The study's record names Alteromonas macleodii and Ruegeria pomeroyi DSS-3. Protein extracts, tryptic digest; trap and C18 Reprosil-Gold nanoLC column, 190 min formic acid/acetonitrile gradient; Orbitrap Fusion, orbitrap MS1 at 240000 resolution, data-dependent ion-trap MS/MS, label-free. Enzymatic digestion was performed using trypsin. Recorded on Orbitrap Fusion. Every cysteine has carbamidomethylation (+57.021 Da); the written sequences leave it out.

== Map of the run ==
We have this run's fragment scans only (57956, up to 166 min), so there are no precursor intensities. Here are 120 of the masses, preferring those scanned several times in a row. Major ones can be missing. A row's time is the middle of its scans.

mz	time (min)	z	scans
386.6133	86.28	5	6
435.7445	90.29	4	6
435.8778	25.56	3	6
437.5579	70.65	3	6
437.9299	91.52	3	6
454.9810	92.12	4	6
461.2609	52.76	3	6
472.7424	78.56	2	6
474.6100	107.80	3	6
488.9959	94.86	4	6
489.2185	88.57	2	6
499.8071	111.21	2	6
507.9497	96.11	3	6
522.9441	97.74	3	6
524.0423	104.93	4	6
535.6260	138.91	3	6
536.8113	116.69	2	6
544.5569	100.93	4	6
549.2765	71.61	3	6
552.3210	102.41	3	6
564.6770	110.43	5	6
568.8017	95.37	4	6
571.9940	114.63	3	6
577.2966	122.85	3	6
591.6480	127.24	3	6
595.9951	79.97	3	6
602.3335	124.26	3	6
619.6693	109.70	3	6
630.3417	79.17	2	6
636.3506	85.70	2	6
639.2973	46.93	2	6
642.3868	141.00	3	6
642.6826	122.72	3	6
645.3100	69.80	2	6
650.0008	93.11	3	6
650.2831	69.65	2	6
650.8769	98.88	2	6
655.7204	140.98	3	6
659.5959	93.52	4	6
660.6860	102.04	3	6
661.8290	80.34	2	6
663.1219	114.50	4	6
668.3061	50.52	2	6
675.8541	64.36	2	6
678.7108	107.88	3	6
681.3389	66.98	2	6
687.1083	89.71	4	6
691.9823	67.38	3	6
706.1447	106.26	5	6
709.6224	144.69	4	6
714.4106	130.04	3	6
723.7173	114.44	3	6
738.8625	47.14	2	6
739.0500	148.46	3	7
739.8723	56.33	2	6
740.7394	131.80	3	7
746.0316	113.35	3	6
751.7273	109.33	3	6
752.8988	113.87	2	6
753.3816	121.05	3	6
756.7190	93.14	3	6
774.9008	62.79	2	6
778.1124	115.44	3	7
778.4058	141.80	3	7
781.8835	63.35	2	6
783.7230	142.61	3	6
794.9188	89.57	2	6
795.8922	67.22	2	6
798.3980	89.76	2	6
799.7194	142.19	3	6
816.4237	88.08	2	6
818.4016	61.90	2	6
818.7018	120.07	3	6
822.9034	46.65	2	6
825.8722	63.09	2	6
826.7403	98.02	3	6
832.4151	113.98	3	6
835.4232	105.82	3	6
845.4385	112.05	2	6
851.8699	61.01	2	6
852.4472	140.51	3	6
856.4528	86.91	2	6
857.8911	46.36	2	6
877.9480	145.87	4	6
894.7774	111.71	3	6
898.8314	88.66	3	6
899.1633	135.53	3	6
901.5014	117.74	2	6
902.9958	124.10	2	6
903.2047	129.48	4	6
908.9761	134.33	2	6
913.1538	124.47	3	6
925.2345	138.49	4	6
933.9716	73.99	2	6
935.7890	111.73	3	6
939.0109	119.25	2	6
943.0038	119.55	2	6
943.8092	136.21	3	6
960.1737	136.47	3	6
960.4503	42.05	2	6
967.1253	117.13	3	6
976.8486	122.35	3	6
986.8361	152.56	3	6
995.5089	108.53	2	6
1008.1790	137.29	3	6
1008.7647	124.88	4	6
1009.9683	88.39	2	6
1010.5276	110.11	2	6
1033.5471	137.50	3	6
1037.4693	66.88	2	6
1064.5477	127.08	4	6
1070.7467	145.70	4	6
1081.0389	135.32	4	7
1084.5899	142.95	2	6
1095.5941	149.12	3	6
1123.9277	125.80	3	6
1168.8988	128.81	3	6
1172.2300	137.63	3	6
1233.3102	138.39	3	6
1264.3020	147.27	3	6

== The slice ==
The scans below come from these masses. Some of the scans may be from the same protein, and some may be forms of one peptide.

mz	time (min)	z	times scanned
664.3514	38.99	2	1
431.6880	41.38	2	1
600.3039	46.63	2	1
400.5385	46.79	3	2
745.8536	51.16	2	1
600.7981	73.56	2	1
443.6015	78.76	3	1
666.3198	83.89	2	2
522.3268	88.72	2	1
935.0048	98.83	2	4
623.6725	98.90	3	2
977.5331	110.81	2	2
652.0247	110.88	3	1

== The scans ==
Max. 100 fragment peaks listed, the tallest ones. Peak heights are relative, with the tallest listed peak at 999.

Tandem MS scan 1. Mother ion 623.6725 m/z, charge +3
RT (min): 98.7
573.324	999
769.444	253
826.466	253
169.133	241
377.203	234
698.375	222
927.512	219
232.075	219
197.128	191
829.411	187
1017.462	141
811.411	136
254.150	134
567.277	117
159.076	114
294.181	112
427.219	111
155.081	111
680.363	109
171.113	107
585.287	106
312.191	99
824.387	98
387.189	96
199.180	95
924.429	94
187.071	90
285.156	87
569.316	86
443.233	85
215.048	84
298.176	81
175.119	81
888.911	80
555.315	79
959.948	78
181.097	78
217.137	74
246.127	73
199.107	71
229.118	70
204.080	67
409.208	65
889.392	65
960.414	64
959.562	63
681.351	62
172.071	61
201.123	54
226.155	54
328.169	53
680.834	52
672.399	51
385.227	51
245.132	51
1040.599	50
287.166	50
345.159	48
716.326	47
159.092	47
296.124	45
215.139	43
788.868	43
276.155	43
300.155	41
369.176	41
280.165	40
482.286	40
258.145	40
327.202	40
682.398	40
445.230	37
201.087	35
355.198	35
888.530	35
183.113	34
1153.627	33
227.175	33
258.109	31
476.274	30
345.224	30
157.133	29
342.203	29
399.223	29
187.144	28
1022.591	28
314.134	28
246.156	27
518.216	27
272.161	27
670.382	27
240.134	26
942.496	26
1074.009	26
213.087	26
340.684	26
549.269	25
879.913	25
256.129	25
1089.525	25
Peak labels: 276.155 [y2 +EK], 377.203 [y3 +T], 476.274 [y4 +V], 573.324 [y5 +P], 287.166 [y5²⁺], 672.399 [y6 +V], 769.444 [y7 +P], 385.227 [y7²⁺], 826.466 [y8 +G], 927.512 [y9 +T], 1040.599 [y10 +L], 171.113 [b2 +IG], 272.161 [b3 +T], 387.189 [b4 +D], 585.287 [b6 +PT], 698.375 [b7 +I], 829.411 [b8 +M], 942.496 [b9 +L], 258.145 [y2-H2O], 555.315 [y5-H2O], 1022.591 [y10-H2O], 1153.627 [y11-H2O], 254.150 [b3-H2O], 369.176 [b4-H2O], 567.277 [b6-H2O], 680.363 [b7-H2O], 155.081 [int GP], 159.076 [int GT], 169.133 [int PV-CO], 181.097 [int PT-H2O], 183.113 [int VT-H2O], 187.144 [int TI-CO], 197.128 [int PV], 199.107 [int PT], 201.123 [int VT], 213.087 [int DP], 215.139 [int TI], 217.137 [int IM-CO], 245.132 [int IM], 256.129 [int TGP], 280.165 [int PVT-H2O], 294.181 [int PVP], 296.124 [int TDP-H2O], 298.176 [int PVT], 312.191 [int PTI], 314.134 [int TDP], 355.198 [int TGPV], 427.219 [int DPTI], 443.233 [int PTIM]
Possible peptides: {"IGTDPTIMLTGPVPVTEK": "99%"}
Probably co-isolated: ACLLDAAEATDRDYDEISHVAR, charge 4, m/z 623.54; its peaks: 175.119 [y1], 232.075 [b2], 246.156 [y2], 345.159 [b3], 345.224 [y3], 482.286 [y4], 569.316 [y5], 682.398 [y6], 1089.525 [y9]

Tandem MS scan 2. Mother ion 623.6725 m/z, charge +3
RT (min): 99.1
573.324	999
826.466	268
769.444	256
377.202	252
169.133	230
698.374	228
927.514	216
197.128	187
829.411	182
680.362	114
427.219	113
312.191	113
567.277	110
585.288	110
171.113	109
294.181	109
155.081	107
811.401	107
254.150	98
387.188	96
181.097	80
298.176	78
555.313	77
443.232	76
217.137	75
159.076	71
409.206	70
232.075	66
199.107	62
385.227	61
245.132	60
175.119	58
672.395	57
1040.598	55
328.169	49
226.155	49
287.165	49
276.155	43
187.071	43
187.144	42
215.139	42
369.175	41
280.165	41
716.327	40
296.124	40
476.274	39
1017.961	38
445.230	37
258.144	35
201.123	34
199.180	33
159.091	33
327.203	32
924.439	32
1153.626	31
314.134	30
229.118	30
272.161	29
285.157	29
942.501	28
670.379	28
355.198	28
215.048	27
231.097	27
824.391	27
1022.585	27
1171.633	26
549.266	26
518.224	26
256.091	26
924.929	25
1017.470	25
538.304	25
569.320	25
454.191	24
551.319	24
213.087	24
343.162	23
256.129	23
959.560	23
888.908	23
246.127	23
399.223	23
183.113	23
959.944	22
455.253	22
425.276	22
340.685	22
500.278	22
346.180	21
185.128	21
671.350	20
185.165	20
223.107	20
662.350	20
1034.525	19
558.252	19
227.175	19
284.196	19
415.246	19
The same precursor as scan 1 and at about the same time. The peaks in common include scan 1's y5, y5²⁺, y6, y7, y7²⁺, y8, y9 and y10.
Peak labels: 276.155 [y2 +EK], 377.202 [y3 +T], 476.274 [y4 +V], 573.324 [y5 +P], 287.165 [y5²⁺], 672.395 [y6 +V], 769.444 [y7 +P], 385.227 [y7²⁺], 826.466 [y8 +G], 927.514 [y9 +T], 1040.598 [y10 +L], 1171.633 [y11 +M], 171.113 [b2 +IG], 272.161 [b3 +T], 387.188 [b4 +D], 585.288 [b6 +PT], 698.374 [b7 +I], 829.411 [b8 +M], 942.501 [b9 +L], 258.144 [y2-H2O], 555.313 [y5-H2O], 455.253 [y9-H2O²⁺], 1022.585 [y10-H2O], 1153.626 [y11-H2O], 254.150 [b3-H2O], 369.175 [b4-H2O], 567.277 [b6-H2O], 680.362 [b7-H2O], 811.401 [b8-H2O], 670.379 [a7], 155.081 [int GP], 159.076 [int GT], 169.133 [int PV-CO], 181.097 [int PT-H2O], 183.113 [int VT-H2O], 187.144 [int TI-CO], 197.128 [int PV], 199.107 [int PT], 201.123 [int VT], 213.087 [int DP], 215.139 [int TI], 217.137 [int IM-CO], 231.097 [int TE], 245.132 [int IM], 256.129 [int TGP], 280.165 [int PVT-H2O], 294.181 [int PVP], 296.124 [int TDP-H2O], 298.176 [int PVT], 312.191 [int PTI], 314.134 [int TDP], 328.169 [int TIM-H2O], 346.180 [int TIM], 355.198 [int TGPV], 427.219 [int DPTI], 443.232 [int PTIM]
Possible peptides: {"IGTDPTIMLTGPVPVTEK": "99%"}

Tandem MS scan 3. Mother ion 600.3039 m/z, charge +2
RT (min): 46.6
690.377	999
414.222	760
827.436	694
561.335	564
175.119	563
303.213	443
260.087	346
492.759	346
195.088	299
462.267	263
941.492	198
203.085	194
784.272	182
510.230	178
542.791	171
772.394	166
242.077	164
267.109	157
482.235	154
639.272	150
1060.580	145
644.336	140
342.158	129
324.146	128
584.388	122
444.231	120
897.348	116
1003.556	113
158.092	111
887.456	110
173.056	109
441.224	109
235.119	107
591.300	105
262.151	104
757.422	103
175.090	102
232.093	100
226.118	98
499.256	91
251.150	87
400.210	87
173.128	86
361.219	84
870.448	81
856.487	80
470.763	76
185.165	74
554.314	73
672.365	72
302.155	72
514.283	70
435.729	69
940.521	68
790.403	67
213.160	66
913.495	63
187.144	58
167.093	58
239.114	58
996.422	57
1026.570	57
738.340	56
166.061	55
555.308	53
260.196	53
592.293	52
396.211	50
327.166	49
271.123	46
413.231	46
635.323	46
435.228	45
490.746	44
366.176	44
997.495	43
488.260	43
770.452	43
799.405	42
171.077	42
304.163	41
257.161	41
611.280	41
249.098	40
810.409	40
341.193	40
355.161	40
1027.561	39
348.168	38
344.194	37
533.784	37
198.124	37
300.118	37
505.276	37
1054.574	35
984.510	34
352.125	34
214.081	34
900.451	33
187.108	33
Peak labels: 175.119 [y1 +R], 361.219 [y3 +SV], 462.267 [y4 +T], 561.335 [y5 +V], 690.377 [y6 +E], 827.436 [y7 +H], 414.222 [y7²⁺], 940.521 [y8 +L], 470.763 [y8²⁺], 1027.561 [y9 +S], 514.283 [y9²⁺], 542.791 [y10²⁺ +G], 173.056 [b2 +DG], 260.087 [b3 +S], 510.230 [b5 +LH], 639.272 [b6 +E], 738.340 [b7 +V], 158.092 [y1-NH3], 257.161 [y2-NH3], 344.194 [y3-NH3], 672.365 [y6-H2O], 810.409 [y7-NH3], 505.276 [y9-H2O²⁺], 533.784 [y10-H2O²⁺], 242.077 [b3-H2O], 355.161 [b4-H2O], 232.093 [a3], 482.235 [a5], 611.280 [a6], 591.300 [p-H2O²⁺], 187.108 [int SV], 239.114 [int HE-CO], 249.098 [int HE-H2O], 251.150 [int LH], 267.109 [int HE], 348.168 [int HEV-H2O], 366.176 [int HEV]
Possible peptides: {"DGSLHEVTSVR": "99%"}
Probably co-isolated: HGFVLPEDKR, charge 2, m/z 599.32; its peaks: 195.088 [b2], 303.213 [y2], 342.158 [b3], 441.224 [b4], 644.336 [y5], 757.422 [y6], 856.487 [y7], 1003.556 [y8], 1060.580 [y9]

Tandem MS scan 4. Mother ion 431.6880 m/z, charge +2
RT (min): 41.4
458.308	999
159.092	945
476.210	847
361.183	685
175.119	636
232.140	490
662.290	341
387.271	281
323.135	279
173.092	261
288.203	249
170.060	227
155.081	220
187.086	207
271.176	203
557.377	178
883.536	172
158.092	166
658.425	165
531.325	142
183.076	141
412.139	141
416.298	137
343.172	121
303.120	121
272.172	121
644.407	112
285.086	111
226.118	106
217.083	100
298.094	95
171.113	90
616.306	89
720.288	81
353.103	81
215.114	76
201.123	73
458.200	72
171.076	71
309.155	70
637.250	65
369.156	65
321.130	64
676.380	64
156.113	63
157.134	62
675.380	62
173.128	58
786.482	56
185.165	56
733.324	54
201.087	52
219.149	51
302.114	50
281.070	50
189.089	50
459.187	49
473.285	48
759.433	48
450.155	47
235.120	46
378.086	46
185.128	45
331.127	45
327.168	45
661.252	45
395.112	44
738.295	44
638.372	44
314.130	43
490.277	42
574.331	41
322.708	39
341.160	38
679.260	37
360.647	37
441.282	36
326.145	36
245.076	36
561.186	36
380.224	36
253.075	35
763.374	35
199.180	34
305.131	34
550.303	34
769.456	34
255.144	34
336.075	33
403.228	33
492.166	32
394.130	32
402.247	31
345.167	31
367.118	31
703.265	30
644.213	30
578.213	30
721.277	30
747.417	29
Peak labels: 175.119 [y1 +R], 232.140 [y2 +G], 361.183 [y3 +E], 476.210 [y4 +D], 662.290 [y5 +W], 733.324 [y6 +A], 201.087 [b2 +EA], 158.092 [y1-NH3], 215.114 [y2-NH3], 343.172 [y3-H2O], 458.200 [y4-H2O], 459.187 [y4-NH3], 323.135 [y5-NH3²⁺], 183.076 [b2-H2O], 369.156 [b3-H2O], 173.092 [a2], 217.083 [int DE-CO], 245.076 [int DE], 302.114 [int WD], 159.092 [imm(W)]
Possible peptides: {"EAWDEGR": "99%"}
Probably co-isolated: NCHPQTVAVIR, charge 3, m/z 432.23; its peaks: 288.203 [y2], 387.271 [y3], 412.139 [b3], 458.308 [y4], 557.377 [y5], 637.250 [b5], 658.425 [y6], 738.295 [b6], 786.482 [y7], 883.536 [y8]

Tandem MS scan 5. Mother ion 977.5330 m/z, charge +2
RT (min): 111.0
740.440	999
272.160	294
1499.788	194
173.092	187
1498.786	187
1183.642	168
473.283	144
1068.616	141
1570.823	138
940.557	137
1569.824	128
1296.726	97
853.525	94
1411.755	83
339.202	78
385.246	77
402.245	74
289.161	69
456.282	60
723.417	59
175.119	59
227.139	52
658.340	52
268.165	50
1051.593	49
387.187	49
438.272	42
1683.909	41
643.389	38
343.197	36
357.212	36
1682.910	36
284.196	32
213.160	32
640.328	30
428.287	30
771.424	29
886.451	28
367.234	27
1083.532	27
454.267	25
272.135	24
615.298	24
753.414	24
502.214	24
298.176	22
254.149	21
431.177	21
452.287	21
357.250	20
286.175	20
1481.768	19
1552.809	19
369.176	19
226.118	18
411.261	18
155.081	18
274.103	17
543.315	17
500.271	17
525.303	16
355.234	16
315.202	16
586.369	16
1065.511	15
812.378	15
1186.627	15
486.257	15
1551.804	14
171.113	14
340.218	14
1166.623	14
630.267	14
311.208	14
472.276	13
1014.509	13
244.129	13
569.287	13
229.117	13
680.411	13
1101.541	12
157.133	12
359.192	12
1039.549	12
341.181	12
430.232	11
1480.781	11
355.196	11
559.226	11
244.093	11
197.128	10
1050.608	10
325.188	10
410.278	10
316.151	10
Peak labels: 175.119 [y1 +R], 289.161 [y2 +N], 402.245 [y3 +I], 473.283 [y4 +A], 586.369 [y5 +L], 643.389 [y6 +G], 740.440 [y7 +P], 853.525 [y8 +I], 940.557 [y9 +S], 1068.616 [y10 +Q], 1183.642 [y11 +D], 1296.726 [y12 +L], 1411.755 [y13 +D], 1498.786 [y14 +S], 1569.824 [y15 +A], 1682.910 [y16 +L], 173.092 [b2 +TA], 272.160 [b3 +V], 385.246 [b4 +L], 456.282 [b5 +A], 543.315 [b6 +S], 658.340 [b7 +D], 771.424 [b8 +L], 886.451 [b9 +D], 1014.509 [b10 +Q], 1101.541 [b11 +S], 1552.809 [b16], 272.135 [y2-NH3], 723.417 [y7-NH3], 1050.608 [y10-H2O], 1051.593 [y10-NH3], 1166.623 [y11-NH3], 1480.781 [y14-H2O], 1551.804 [y15-H2O], 155.081 [b2-H2O], 254.149 [b3-H2O], 367.234 [b4-H2O], 438.272 [b5-H2O], 525.303 [b6-H2O], 640.328 [b7-H2O], 753.414 [b8-H2O], 1083.532 [b11-H2O], 357.250 [a4], 428.287 [a5], 171.113 [int AV], 213.160 [int VL], 229.117 [int DL], 244.093 [int DQ], 268.165 [int IPG], 274.103 [int ASD], 284.196 [int AVL], 298.176 [int SIP], 316.151 [int SDL], 339.202 [int PGLA], 355.196 [int SIPG], 355.234 [int AVLA], 387.187 [int LASD], 431.177 [int SDLD], 452.287 [int PGLAI], 1499.788 [y14+i], 1570.823 [y15+i], 1683.909 [y16+i]
Possible peptides: {"TAVLASDLDQSIPGLAINR": "99%"}

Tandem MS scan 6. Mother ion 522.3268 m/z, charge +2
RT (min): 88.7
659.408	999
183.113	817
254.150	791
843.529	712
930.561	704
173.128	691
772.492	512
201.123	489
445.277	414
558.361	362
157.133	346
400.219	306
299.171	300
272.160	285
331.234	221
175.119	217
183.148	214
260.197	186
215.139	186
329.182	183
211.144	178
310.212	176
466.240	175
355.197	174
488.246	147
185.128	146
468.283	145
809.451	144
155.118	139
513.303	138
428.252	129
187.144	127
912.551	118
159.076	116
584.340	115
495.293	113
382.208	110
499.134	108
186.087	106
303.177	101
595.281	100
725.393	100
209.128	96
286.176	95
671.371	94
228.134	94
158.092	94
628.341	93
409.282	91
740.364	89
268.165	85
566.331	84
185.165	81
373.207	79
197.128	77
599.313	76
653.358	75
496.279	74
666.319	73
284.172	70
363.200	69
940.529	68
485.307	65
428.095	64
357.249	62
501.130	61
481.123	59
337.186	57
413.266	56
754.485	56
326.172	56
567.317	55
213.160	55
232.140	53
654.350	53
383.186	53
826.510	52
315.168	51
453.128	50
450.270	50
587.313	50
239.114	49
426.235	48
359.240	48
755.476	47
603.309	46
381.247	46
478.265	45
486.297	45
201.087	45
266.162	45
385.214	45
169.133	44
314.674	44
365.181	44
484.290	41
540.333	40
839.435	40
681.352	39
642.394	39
Peak labels: 260.197 [y2 +LK], 331.234 [y3 +A], 445.277 [y4 +N], 558.361 [y5 +L], 659.408 [y6 +T], 772.492 [y7 +L], 843.529 [y8 +A], 930.561 [y9 +S], 201.123 [b2 +LS], 272.160 [b3 +A], 486.297 [b5 +LT], 428.252 [y4-NH3], 754.485 [y7-H2O], 826.510 [y8-NH3], 413.266 [y8-H2O²⁺], 912.551 [y9-H2O], 183.113 [b2-H2O], 254.150 [b3-H2O], 468.283 [b5-H2O], 173.128 [a2], 157.133 [int AL-CO], 158.092 [int NA-CO], 159.076 [int SA], 185.128 [int AL], 186.087 [int NA], 187.144 [int LT-CO], 197.128 [int LT-H2O], 215.139 [int LT], 228.134 [int LN], 268.165 [int ALT-H2O], 286.176 [int ALT], 299.171 [int LNA], 329.182 [int TLN], 373.207 [int SALT], 400.219 [int TLNA]
Possible peptides: {"LSALTLNALK": "99%"}
Probably co-isolated: SGAPIVVMPLDVTHK, charge 3, m/z 521.96; its peaks: 284.172 [y2], 426.235 [b5], 484.290 [y4], 599.313 [y5], 809.451 [y7]

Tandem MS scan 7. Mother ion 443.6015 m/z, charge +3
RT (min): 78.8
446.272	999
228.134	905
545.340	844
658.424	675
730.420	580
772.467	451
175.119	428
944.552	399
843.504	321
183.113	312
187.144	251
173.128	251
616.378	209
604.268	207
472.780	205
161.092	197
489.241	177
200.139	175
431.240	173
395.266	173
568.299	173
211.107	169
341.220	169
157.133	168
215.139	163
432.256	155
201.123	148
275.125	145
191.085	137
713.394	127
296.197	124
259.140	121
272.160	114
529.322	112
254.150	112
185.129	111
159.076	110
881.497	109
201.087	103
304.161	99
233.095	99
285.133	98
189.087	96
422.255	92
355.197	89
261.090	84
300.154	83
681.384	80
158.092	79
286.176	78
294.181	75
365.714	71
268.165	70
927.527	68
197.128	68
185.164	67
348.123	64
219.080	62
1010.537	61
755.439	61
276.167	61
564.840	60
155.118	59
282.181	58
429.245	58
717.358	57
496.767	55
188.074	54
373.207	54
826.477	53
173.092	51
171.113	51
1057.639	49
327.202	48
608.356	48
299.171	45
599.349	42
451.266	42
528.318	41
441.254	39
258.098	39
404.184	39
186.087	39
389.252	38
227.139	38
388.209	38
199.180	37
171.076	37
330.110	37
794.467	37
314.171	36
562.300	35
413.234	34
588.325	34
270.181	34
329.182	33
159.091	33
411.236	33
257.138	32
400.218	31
Against scan 6, this peptide measures about 285.14 Da heavier. Shared peaks include that scan's b2 and b3. Moved by the same mass: that scan's y2 to 545.340 (y4 here), y3 to 616.378 (y5 here), y4 to 730.420 (y6 here), y5 to 843.504 (y7 here), y6 to 944.552 (y8 here).
Peak labels: 175.119 [y1 +R], 304.161 [y2 +E], 432.256 [y3 +K], 545.340 [y4 +L], 616.378 [y5 +A], 730.420 [y6 +N], 365.714 [y6²⁺], 843.504 [y7 +L], 422.255 [y7²⁺], 944.552 [y8 +T], 472.780 [y8²⁺], 1057.639 [y9 +L], 529.322 [y9²⁺], 564.840 [y10²⁺ +A], 608.356 [y11²⁺ +S], 201.123 [b2 +LS], 272.160 [b3 +A], 158.092 [y1-NH3], 528.318 [y4-NH3], 599.349 [y5-NH3], 713.394 [y6-NH3], 826.477 [y7-NH3], 927.527 [y8-NH3], 183.113 [b2-H2O], 254.150 [b3-H2O], 173.128 [a2], 268.165 [int ALT-H2O], 286.176 [int ALT], 299.171 [int LNA], 329.182 [int TLN], 373.207 [int SALT], 400.218 [int TLNA]
Possible peptides: {"LSALTLNALKER": "99%"}
Probably co-isolated: TSMESLIHHFK, charge 3, m/z 443.89; its peaks: 189.087 [b2], 294.181 [y2], 431.240 [y3], 568.299 [y4], 681.384 [y5], 794.467 [y6], 881.497 [y7], 1010.537 [y8]

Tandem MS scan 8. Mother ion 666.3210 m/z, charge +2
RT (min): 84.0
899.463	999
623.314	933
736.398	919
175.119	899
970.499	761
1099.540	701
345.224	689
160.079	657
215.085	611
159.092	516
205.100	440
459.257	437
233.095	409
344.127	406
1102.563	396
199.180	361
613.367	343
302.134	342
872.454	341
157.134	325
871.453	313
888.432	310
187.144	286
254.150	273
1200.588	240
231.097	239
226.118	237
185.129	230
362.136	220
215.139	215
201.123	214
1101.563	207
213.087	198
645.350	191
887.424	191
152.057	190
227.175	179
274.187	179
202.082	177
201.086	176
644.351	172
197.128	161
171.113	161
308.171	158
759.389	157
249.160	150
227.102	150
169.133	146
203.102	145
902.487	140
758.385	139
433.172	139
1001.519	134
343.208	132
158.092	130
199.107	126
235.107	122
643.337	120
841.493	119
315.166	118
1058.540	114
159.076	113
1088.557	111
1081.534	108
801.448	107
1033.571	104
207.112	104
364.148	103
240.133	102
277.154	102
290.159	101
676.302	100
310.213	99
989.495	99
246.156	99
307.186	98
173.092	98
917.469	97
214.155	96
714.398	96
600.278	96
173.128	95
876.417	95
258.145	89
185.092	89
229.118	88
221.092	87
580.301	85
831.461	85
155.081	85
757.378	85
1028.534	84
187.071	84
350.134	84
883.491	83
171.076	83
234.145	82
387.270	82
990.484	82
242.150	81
Peak labels: 175.119 [y1 +R], 274.187 [y2 +V], 345.224 [y3 +A], 623.314 [y5 +YD], 736.398 [y6 +I], 899.463 [y7 +Y], 970.499 [y8 +A], 1099.540 [y9 +E], 1200.588 [y10 +T], 233.095 [b2 +MT], 362.136 [b3 +E], 433.172 [b4 +A], 158.092 [y1-NH3], 1081.534 [y9-H2O], 215.085 [b2-H2O], 344.127 [b3-H2O], 205.100 [a2], 302.134 [int TEA], 350.134 [int YDA], 364.148 [int EAY]
Possible peptides: {"MTEAYIYDAVR": "99%"}

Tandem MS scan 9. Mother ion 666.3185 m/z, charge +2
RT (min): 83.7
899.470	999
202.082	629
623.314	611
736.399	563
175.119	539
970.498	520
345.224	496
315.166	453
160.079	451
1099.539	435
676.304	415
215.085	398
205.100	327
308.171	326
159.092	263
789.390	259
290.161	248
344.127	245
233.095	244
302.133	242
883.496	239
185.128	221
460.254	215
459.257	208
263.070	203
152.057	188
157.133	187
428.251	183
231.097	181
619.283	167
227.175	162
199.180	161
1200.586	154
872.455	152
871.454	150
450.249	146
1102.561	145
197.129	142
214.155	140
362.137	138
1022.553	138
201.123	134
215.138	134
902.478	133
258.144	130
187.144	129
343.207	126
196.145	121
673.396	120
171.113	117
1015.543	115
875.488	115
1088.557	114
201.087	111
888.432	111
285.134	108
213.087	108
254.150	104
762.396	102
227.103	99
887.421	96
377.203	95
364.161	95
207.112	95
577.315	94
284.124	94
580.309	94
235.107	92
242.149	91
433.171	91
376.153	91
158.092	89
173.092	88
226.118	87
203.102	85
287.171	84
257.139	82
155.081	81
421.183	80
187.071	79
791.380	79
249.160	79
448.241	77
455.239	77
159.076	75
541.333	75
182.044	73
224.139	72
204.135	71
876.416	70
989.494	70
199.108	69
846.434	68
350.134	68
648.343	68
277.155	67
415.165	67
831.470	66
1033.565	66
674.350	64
The same precursor as scan 8 and at about the same time. Shared peaks include scan 8's b4, y1, y3, y5, y6, y8, y9 and y10.
Peak labels: 175.119 [y1 +R], 345.224 [y3 +AV], 460.254 [y4 +D], 623.314 [y5 +Y], 736.399 [y6 +I], 970.498 [y8 +AY], 1099.539 [y9 +E], 1200.586 [y10 +T], 233.095 [b2 +MT], 362.137 [b3 +E], 433.171 [b4 +A], 158.092 [y1-NH3], 215.085 [b2-H2O], 344.127 [b3-H2O], 415.165 [b4-H2O], 205.100 [a2], 284.124 [int TEA-H2O], 302.133 [int TEA], 350.134 [int YDA]
Possible peptides: {"MTEAYIYDAVR": "99%"}
Probably co-isolated: SNILLIGPTGCGK, charge 2, m/z 665.36; its peaks: 202.082 [b2], 204.135 [y2], 315.166 [b3], 421.183 [y4], 428.251 [b4], 541.333 [b5], 619.283 [y6], 676.304 [y7], 789.390 [y8], 902.478 [y9]

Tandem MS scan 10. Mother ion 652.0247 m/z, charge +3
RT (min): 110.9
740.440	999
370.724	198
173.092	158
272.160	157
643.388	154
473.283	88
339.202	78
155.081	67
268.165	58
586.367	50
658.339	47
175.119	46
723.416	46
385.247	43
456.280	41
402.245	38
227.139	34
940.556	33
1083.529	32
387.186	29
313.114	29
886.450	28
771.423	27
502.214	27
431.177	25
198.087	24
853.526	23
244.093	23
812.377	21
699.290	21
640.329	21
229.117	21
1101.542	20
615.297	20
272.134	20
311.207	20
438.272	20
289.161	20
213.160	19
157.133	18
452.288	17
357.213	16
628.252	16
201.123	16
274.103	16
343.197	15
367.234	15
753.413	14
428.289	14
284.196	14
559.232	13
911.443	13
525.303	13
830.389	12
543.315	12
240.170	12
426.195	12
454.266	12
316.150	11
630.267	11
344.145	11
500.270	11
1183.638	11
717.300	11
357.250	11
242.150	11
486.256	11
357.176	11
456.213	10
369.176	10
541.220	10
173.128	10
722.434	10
Same neutral mass as scan 5, at another charge and at about the same time. Shared peaks include scan 5's y3, y4, y5, y6, y7, y8, y9 and y11.
Peak labels: 175.119 [y1 +R], 289.161 [y2 +N], 402.245 [y3 +I], 473.283 [y4 +A], 586.367 [y5 +L], 643.388 [y6 +G], 740.440 [y7 +P], 370.724 [y7²⁺], 853.526 [y8 +I], 940.556 [y9 +S], 1183.638 [y11 +DQ], 173.092 [b2 +TA], 272.160 [b3 +V], 385.247 [b4 +L], 456.280 [b5 +A], 543.315 [b6 +S], 658.339 [b7 +D], 771.423 [b8 +L], 886.450 [b9 +D], 1101.542 [b11 +QS], 272.134 [y2-NH3], 723.416 [y7-NH3], 155.081 [b2-H2O], 367.234 [b4-H2O], 438.272 [b5-H2O], 525.303 [b6-H2O], 640.329 [b7-H2O], 753.413 [b8-H2O], 1083.529 [b11-H2O], 357.250 [a4], 428.289 [a5], 173.128 [int SI-CO], 201.123 [int SI], 213.160 [int VL], 229.117 [int DL], 242.150 [int GLA], 244.093 [int DQ], 268.165 [int IPG], 274.103 [int ASD], 284.196 [int AVL], 316.150 [int SDL], 339.202 [int PGLA], 344.145 [int DLD], 357.176 [int LDQ], 387.186 [int LASD], 431.177 [int SDLD], 452.288 [int PGLAI]
Possible peptides: {"TAVLASDLDQSIPGLAINR": "99%"}

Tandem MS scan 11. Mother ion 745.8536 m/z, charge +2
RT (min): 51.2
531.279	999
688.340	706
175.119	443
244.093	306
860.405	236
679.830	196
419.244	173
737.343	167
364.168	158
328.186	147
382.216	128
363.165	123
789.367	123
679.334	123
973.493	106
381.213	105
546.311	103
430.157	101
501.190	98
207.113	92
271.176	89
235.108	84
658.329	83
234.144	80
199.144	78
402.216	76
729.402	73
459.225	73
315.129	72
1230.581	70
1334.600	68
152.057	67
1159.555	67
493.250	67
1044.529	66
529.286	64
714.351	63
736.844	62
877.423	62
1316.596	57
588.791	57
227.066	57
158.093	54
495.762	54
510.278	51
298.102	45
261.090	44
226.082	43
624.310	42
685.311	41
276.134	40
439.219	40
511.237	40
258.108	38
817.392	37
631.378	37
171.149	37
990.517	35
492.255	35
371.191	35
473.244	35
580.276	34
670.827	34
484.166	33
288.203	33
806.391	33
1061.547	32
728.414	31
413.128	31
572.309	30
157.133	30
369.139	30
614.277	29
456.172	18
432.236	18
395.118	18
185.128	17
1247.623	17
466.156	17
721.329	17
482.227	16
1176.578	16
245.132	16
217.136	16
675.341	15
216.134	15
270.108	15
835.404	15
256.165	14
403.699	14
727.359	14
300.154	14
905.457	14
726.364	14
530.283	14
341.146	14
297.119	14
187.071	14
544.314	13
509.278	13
Peak labels: 175.119 [y1 +R], 546.311 [y4 +SQR], 675.341 [y5 +E], 806.391 [y6 +M], 403.699 [y6²⁺], 877.423 [y7 +A], 439.219 [y7²⁺], 990.517 [y8 +L], 495.762 [y8²⁺], 1061.547 [y9 +A], 531.279 [y9²⁺], 1176.578 [y10 +D], 588.791 [y10²⁺], 1247.623 [y11 +A], 624.310 [y11²⁺], 688.340 [y12²⁺ +Q], 244.093 [b2 +DQ], 315.129 [b3 +A], 430.157 [b4 +D], 501.190 [b5 +A], 614.277 [b6 +L], 685.311 [b7 +A], 1316.596 [b12], 158.093 [y1-NH3], 529.286 [y4-NH3], 658.329 [y5-NH3], 789.367 [y6-NH3], 860.405 [y7-NH3], 973.493 [y8-NH3], 1044.529 [y9-NH3], 1159.555 [y10-NH3], 580.276 [y10-NH3²⁺], 1230.581 [y11-NH3], 679.334 [y12-H2O²⁺], 679.830 [y12-NH3²⁺], 226.082 [b2-H2O], 227.066 [b2-NH3], 297.119 [b3-H2O], 298.102 [b3-NH3], 413.128 [b4-NH3], 484.166 [b5-NH3], 736.844 [p-H2O²⁺], 737.343 [p-NH3²⁺], 157.133 [int AL-CO], 185.128 [int AL], 187.071 [int AD], 256.165 [int ALA], 258.108 [int ADA], 261.090 [int ME], 300.154 [int DAL], 371.191 [int ADAL]
Possible peptides: {"DQADALAMESQRR": "99%"}

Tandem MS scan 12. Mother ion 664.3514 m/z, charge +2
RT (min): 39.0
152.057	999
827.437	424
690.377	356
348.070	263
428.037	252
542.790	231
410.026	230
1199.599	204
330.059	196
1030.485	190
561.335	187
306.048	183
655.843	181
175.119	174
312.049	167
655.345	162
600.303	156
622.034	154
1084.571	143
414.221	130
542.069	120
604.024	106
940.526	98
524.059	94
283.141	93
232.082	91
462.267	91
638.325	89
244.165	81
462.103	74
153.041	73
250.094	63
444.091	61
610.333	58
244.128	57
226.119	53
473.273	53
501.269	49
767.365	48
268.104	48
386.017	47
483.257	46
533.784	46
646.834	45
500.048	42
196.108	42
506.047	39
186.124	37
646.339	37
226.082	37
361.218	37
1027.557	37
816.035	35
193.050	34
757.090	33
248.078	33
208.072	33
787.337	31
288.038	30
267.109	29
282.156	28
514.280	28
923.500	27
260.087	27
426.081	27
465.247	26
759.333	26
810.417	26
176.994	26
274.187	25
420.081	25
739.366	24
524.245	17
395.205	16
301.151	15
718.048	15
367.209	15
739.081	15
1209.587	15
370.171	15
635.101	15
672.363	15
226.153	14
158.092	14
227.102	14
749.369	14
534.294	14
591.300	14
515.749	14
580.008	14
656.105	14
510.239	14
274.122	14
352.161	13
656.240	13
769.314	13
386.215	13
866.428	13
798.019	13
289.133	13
Against scan 3, the neutral mass is about 128.10 Da heavier. The peaks in common include that scan's y5, y6, y7, y7²⁺, y8, y9, y9²⁺ and y10²⁺. Shifted by that mass: scan 3's b2 to 301.151 (b3 here), b5 to 638.325 (b6 here), b6 to 767.365 (b7 here), b7 to 866.428 (b8 here).
Peak labels: 175.119 [y1 +R], 274.187 [y2 +V], 361.218 [y3 +S], 462.267 [y4 +T], 561.335 [y5 +V], 690.377 [y6 +E], 827.437 [y7 +H], 414.221 [y7²⁺], 940.526 [y8 +L], 1027.557 [y9 +S], 514.280 [y9²⁺], 1084.571 [y10 +G], 542.790 [y10²⁺], 1199.599 [y11 +D], 600.303 [y11²⁺], 244.128 [b2 +KD], 301.151 [b3 +G], 501.269 [b5 +SL], 638.325 [b6 +H], 767.365 [b7 +E], 866.428 [b8 +V], 158.092 [y1-NH3], 672.363 [y6-H2O], 810.417 [y7-NH3], 923.500 [y8-NH3], 533.784 [y10-H2O²⁺], 591.300 [y11-H2O²⁺], 226.119 [b2-H2O], 227.102 [b2-NH3], 283.141 [b3-H2O], 370.171 [b4-H2O], 483.257 [b5-H2O], 473.273 [a5], 610.333 [a6], 655.345 [p-H2O²⁺], 655.843 [p-NH3²⁺], 260.087 [int DGS], 267.109 [int HE], 395.205 [int GSLH]
Possible peptides: {"KDGSLHEVTSVR": "99%"}

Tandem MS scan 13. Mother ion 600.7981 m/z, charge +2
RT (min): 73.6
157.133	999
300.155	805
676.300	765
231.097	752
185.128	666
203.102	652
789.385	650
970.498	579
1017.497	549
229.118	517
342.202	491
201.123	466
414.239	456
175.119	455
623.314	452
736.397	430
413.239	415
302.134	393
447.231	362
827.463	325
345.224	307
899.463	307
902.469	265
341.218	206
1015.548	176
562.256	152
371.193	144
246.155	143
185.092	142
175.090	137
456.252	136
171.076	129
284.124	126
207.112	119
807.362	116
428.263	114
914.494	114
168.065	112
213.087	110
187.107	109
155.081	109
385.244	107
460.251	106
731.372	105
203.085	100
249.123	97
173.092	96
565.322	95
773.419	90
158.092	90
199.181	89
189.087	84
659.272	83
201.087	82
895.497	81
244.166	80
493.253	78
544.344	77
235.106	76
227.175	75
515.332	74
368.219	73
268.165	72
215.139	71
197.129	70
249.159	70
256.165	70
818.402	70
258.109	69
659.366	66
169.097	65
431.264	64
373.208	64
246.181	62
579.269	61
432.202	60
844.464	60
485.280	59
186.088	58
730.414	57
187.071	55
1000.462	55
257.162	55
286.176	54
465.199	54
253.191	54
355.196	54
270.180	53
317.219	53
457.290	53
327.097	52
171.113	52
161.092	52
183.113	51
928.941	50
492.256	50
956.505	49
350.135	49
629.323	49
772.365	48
Relative to scan 9, the neutral mass is about 131.04 Da lighter. The peaks in common include that scan's y1, y3, y4, y5, y6 and y8. Moved by the same mass: scan 9's b3 to 231.097 (b2 here), b4 to 302.134 (b3 here).
Peak labels: 175.119 [y1 +R], 345.224 [y3 +AV], 460.251 [y4 +D], 623.314 [y5 +Y], 736.397 [y6 +I], 899.463 [y7 +Y], 970.498 [y8 +A], 231.097 [b2 +TE], 302.134 [b3 +A], 465.199 [b4 +Y], 158.092 [y1-NH3], 257.162 [y2-NH3], 213.087 [b2-H2O], 284.124 [b3-H2O], 203.102 [a2], 350.135 [int YDA]
Possible peptides: {"TEAYIYDAVR": "99%"}
Probably co-isolated: AITSPADLNGLK, charge 2, m/z 600.33; its peaks: 185.128 [b2], 286.176 [b3], 317.219 [y3], 373.208 [b4], 544.344 [y5], 730.414 [y7], 827.463 [y8], 914.494 [y9]

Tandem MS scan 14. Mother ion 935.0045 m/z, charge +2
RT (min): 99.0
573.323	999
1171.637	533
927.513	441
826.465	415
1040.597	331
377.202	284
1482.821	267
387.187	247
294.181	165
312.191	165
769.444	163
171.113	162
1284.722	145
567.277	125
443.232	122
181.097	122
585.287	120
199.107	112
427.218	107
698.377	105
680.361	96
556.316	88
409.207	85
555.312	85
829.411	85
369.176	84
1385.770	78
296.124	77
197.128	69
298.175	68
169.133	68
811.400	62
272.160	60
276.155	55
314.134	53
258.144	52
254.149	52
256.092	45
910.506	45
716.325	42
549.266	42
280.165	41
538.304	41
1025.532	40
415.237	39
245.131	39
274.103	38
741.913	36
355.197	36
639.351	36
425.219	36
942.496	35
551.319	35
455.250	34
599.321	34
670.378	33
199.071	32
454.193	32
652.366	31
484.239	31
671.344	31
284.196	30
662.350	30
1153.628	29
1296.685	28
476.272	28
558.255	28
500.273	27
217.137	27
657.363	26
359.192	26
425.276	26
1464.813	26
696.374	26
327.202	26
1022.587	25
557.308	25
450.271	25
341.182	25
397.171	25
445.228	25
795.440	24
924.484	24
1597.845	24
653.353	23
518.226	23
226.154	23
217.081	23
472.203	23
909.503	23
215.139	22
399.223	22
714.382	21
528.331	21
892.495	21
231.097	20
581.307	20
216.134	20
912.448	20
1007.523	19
Same neutral mass as scan 1, at another charge and at about the same time. Shared peaks include that scan's y2, y3, y4, y5, y7, y8, y9 and y10.
Peak labels: 276.155 [y2 +EK], 377.202 [y3 +T], 476.272 [y4 +V], 573.323 [y5 +P], 769.444 [y7 +PV], 826.465 [y8 +G], 927.513 [y9 +T], 1040.597 [y10 +L], 1171.637 [y11 +M], 1284.722 [y12 +I], 1385.770 [y13 +T], 1482.821 [y14 +P], 741.913 [y14²⁺], 1597.845 [y15 +D], 171.113 [b2 +IG], 272.160 [b3 +T], 387.187 [b4 +D], 484.239 [b5 +P], 585.287 [b6 +T], 698.377 [b7 +I], 829.411 [b8 +M], 942.496 [b9 +L], 1296.685 [b13], 258.144 [y2-H2O], 359.192 [y3-H2O], 555.312 [y5-H2O], 909.503 [y9-H2O], 455.250 [y9-H2O²⁺], 1022.587 [y10-H2O], 1153.628 [y11-H2O], 1464.813 [y14-H2O], 254.149 [b3-H2O], 369.176 [b4-H2O], 567.277 [b6-H2O], 680.361 [b7-H2O], 811.400 [b8-H2O], 924.484 [b9-H2O], 1025.532 [b10-H2O], 670.378 [a7], 169.133 [int PV-CO], 181.097 [int PT-H2O], 197.128 [int PV], 199.071 [int TD-H2O], 199.107 [int PT], 215.139 [int TI], 217.081 [int TD], 217.137 [int IM-CO], 231.097 [int TE], 245.131 [int IM], 256.092 [int GTD-H2O], 274.103 [int GTD], 280.165 [int PVT-H2O], 294.181 [int PVP], 296.124 [int TDP-H2O], 298.175 [int PVT], 312.191 [int PTI], 314.134 [int TDP], 355.197 [int TGPV], 427.218 [int DPTI], 443.232 [int PTIM], 556.316 [int PTIML], 657.363 [int PTIMLT]
Possible peptides: {"IGTDPTIMLTGPVPVTEK": "99%"}

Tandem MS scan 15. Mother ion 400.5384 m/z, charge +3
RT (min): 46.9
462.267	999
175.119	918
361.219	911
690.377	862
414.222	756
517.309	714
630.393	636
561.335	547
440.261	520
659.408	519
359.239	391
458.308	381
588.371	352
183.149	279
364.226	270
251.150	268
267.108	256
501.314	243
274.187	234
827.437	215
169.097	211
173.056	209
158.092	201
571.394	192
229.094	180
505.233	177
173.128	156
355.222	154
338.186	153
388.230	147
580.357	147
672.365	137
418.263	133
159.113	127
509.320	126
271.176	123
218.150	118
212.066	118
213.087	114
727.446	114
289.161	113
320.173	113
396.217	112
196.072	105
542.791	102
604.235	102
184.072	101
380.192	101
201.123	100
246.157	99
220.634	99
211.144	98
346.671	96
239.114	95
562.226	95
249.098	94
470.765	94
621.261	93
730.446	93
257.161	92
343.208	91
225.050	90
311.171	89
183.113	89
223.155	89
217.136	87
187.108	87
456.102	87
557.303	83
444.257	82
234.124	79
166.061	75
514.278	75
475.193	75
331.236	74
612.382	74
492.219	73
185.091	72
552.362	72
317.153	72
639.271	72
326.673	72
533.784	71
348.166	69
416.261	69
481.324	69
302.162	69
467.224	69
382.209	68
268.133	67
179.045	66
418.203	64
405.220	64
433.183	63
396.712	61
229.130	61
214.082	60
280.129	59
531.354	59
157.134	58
Same neutral mass as scan 3, at another charge and at about the same time. The peaks in common include that scan's y4, y5, y6, y7, y7²⁺, y8²⁺, y9²⁺ and y10²⁺.
Peak labels: 175.119 [y1 +R], 274.187 [y2 +V], 361.219 [y3 +S], 462.267 [y4 +T], 561.335 [y5 +V], 690.377 [y6 +E], 827.437 [y7 +H], 414.222 [y7²⁺], 470.765 [y8²⁺ +L], 514.278 [y9²⁺ +S], 542.791 [y10²⁺ +G], 173.056 [b2 +DG], 639.271 [b6], 158.092 [y1-NH3], 257.161 [y2-NH3], 343.208 [y3-H2O], 444.257 [y4-H2O], 672.365 [y6-H2O], 405.220 [y7-H2O²⁺], 533.784 [y10-H2O²⁺], 492.219 [b5-H2O], 621.261 [b6-H2O], 380.192 [int LHE], 467.224 [int SLHE]
Possible peptides: {"DGSLHEVTSVR": "99%"}

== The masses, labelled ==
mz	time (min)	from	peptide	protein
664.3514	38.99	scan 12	KDGSLHEVTSVR	Acetyl-CoA acyltransferase/thiolase (Q5LPD0)
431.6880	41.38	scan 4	EAWDEGR	Acetyl-CoA acyltransferase/thiolase (Q5LPD0)
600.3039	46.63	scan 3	DGSLHEVTSVR	Acetyl-CoA acyltransferase/thiolase (Q5LPD0)
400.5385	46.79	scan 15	DGSLHEVTSVR	Acetyl-CoA acyltransferase/thiolase (Q5LPD0)
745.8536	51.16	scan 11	DQADALAMESQRR	Acetyl-CoA acyltransferase/thiolase (Q5LPD0)
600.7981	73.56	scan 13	TEAYIYDAVR	Acetyl-CoA acyltransferase/thiolase (Q5LPD0)
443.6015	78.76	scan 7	LSALTLNALKER	Acetyl-CoA acyltransferase/thiolase (Q5LPD0)
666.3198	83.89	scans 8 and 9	MTEAYIYDAVR	Acetyl-CoA acyltransferase/thiolase (Q5LPD0)
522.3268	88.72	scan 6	LSALTLNALK	Acetyl-CoA acyltransferase/thiolase (Q5LPD0)
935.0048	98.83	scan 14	IGTDPTIMLTGPVPVTEK	Acetyl-CoA acyltransferase/thiolase (Q5LPD0)
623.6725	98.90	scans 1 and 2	IGTDPTIMLTGPVPVTEK	Acetyl-CoA acyltransferase/thiolase (Q5LPD0)
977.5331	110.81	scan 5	TAVLASDLDQSIPGLAINR	Acetyl-CoA acyltransferase/thiolase (Q5LPD0)
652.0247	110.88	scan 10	TAVLASDLDQSIPGLAINR	Acetyl-CoA acyltransferase/thiolase (Q5LPD0)

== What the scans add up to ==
- Scans 1, 2, 3, 4, 5, 6, 7, 8, 9, 10, 11, 12, 13, 14 and 15: 10 peptides of Acetyl-CoA acyltransferase/thiolase (SPO2918, Q5LPD0). These scans cover residues 1-11, 19-42, 71-89, 164-176, 179-185 and 292-309 of its 403 residues.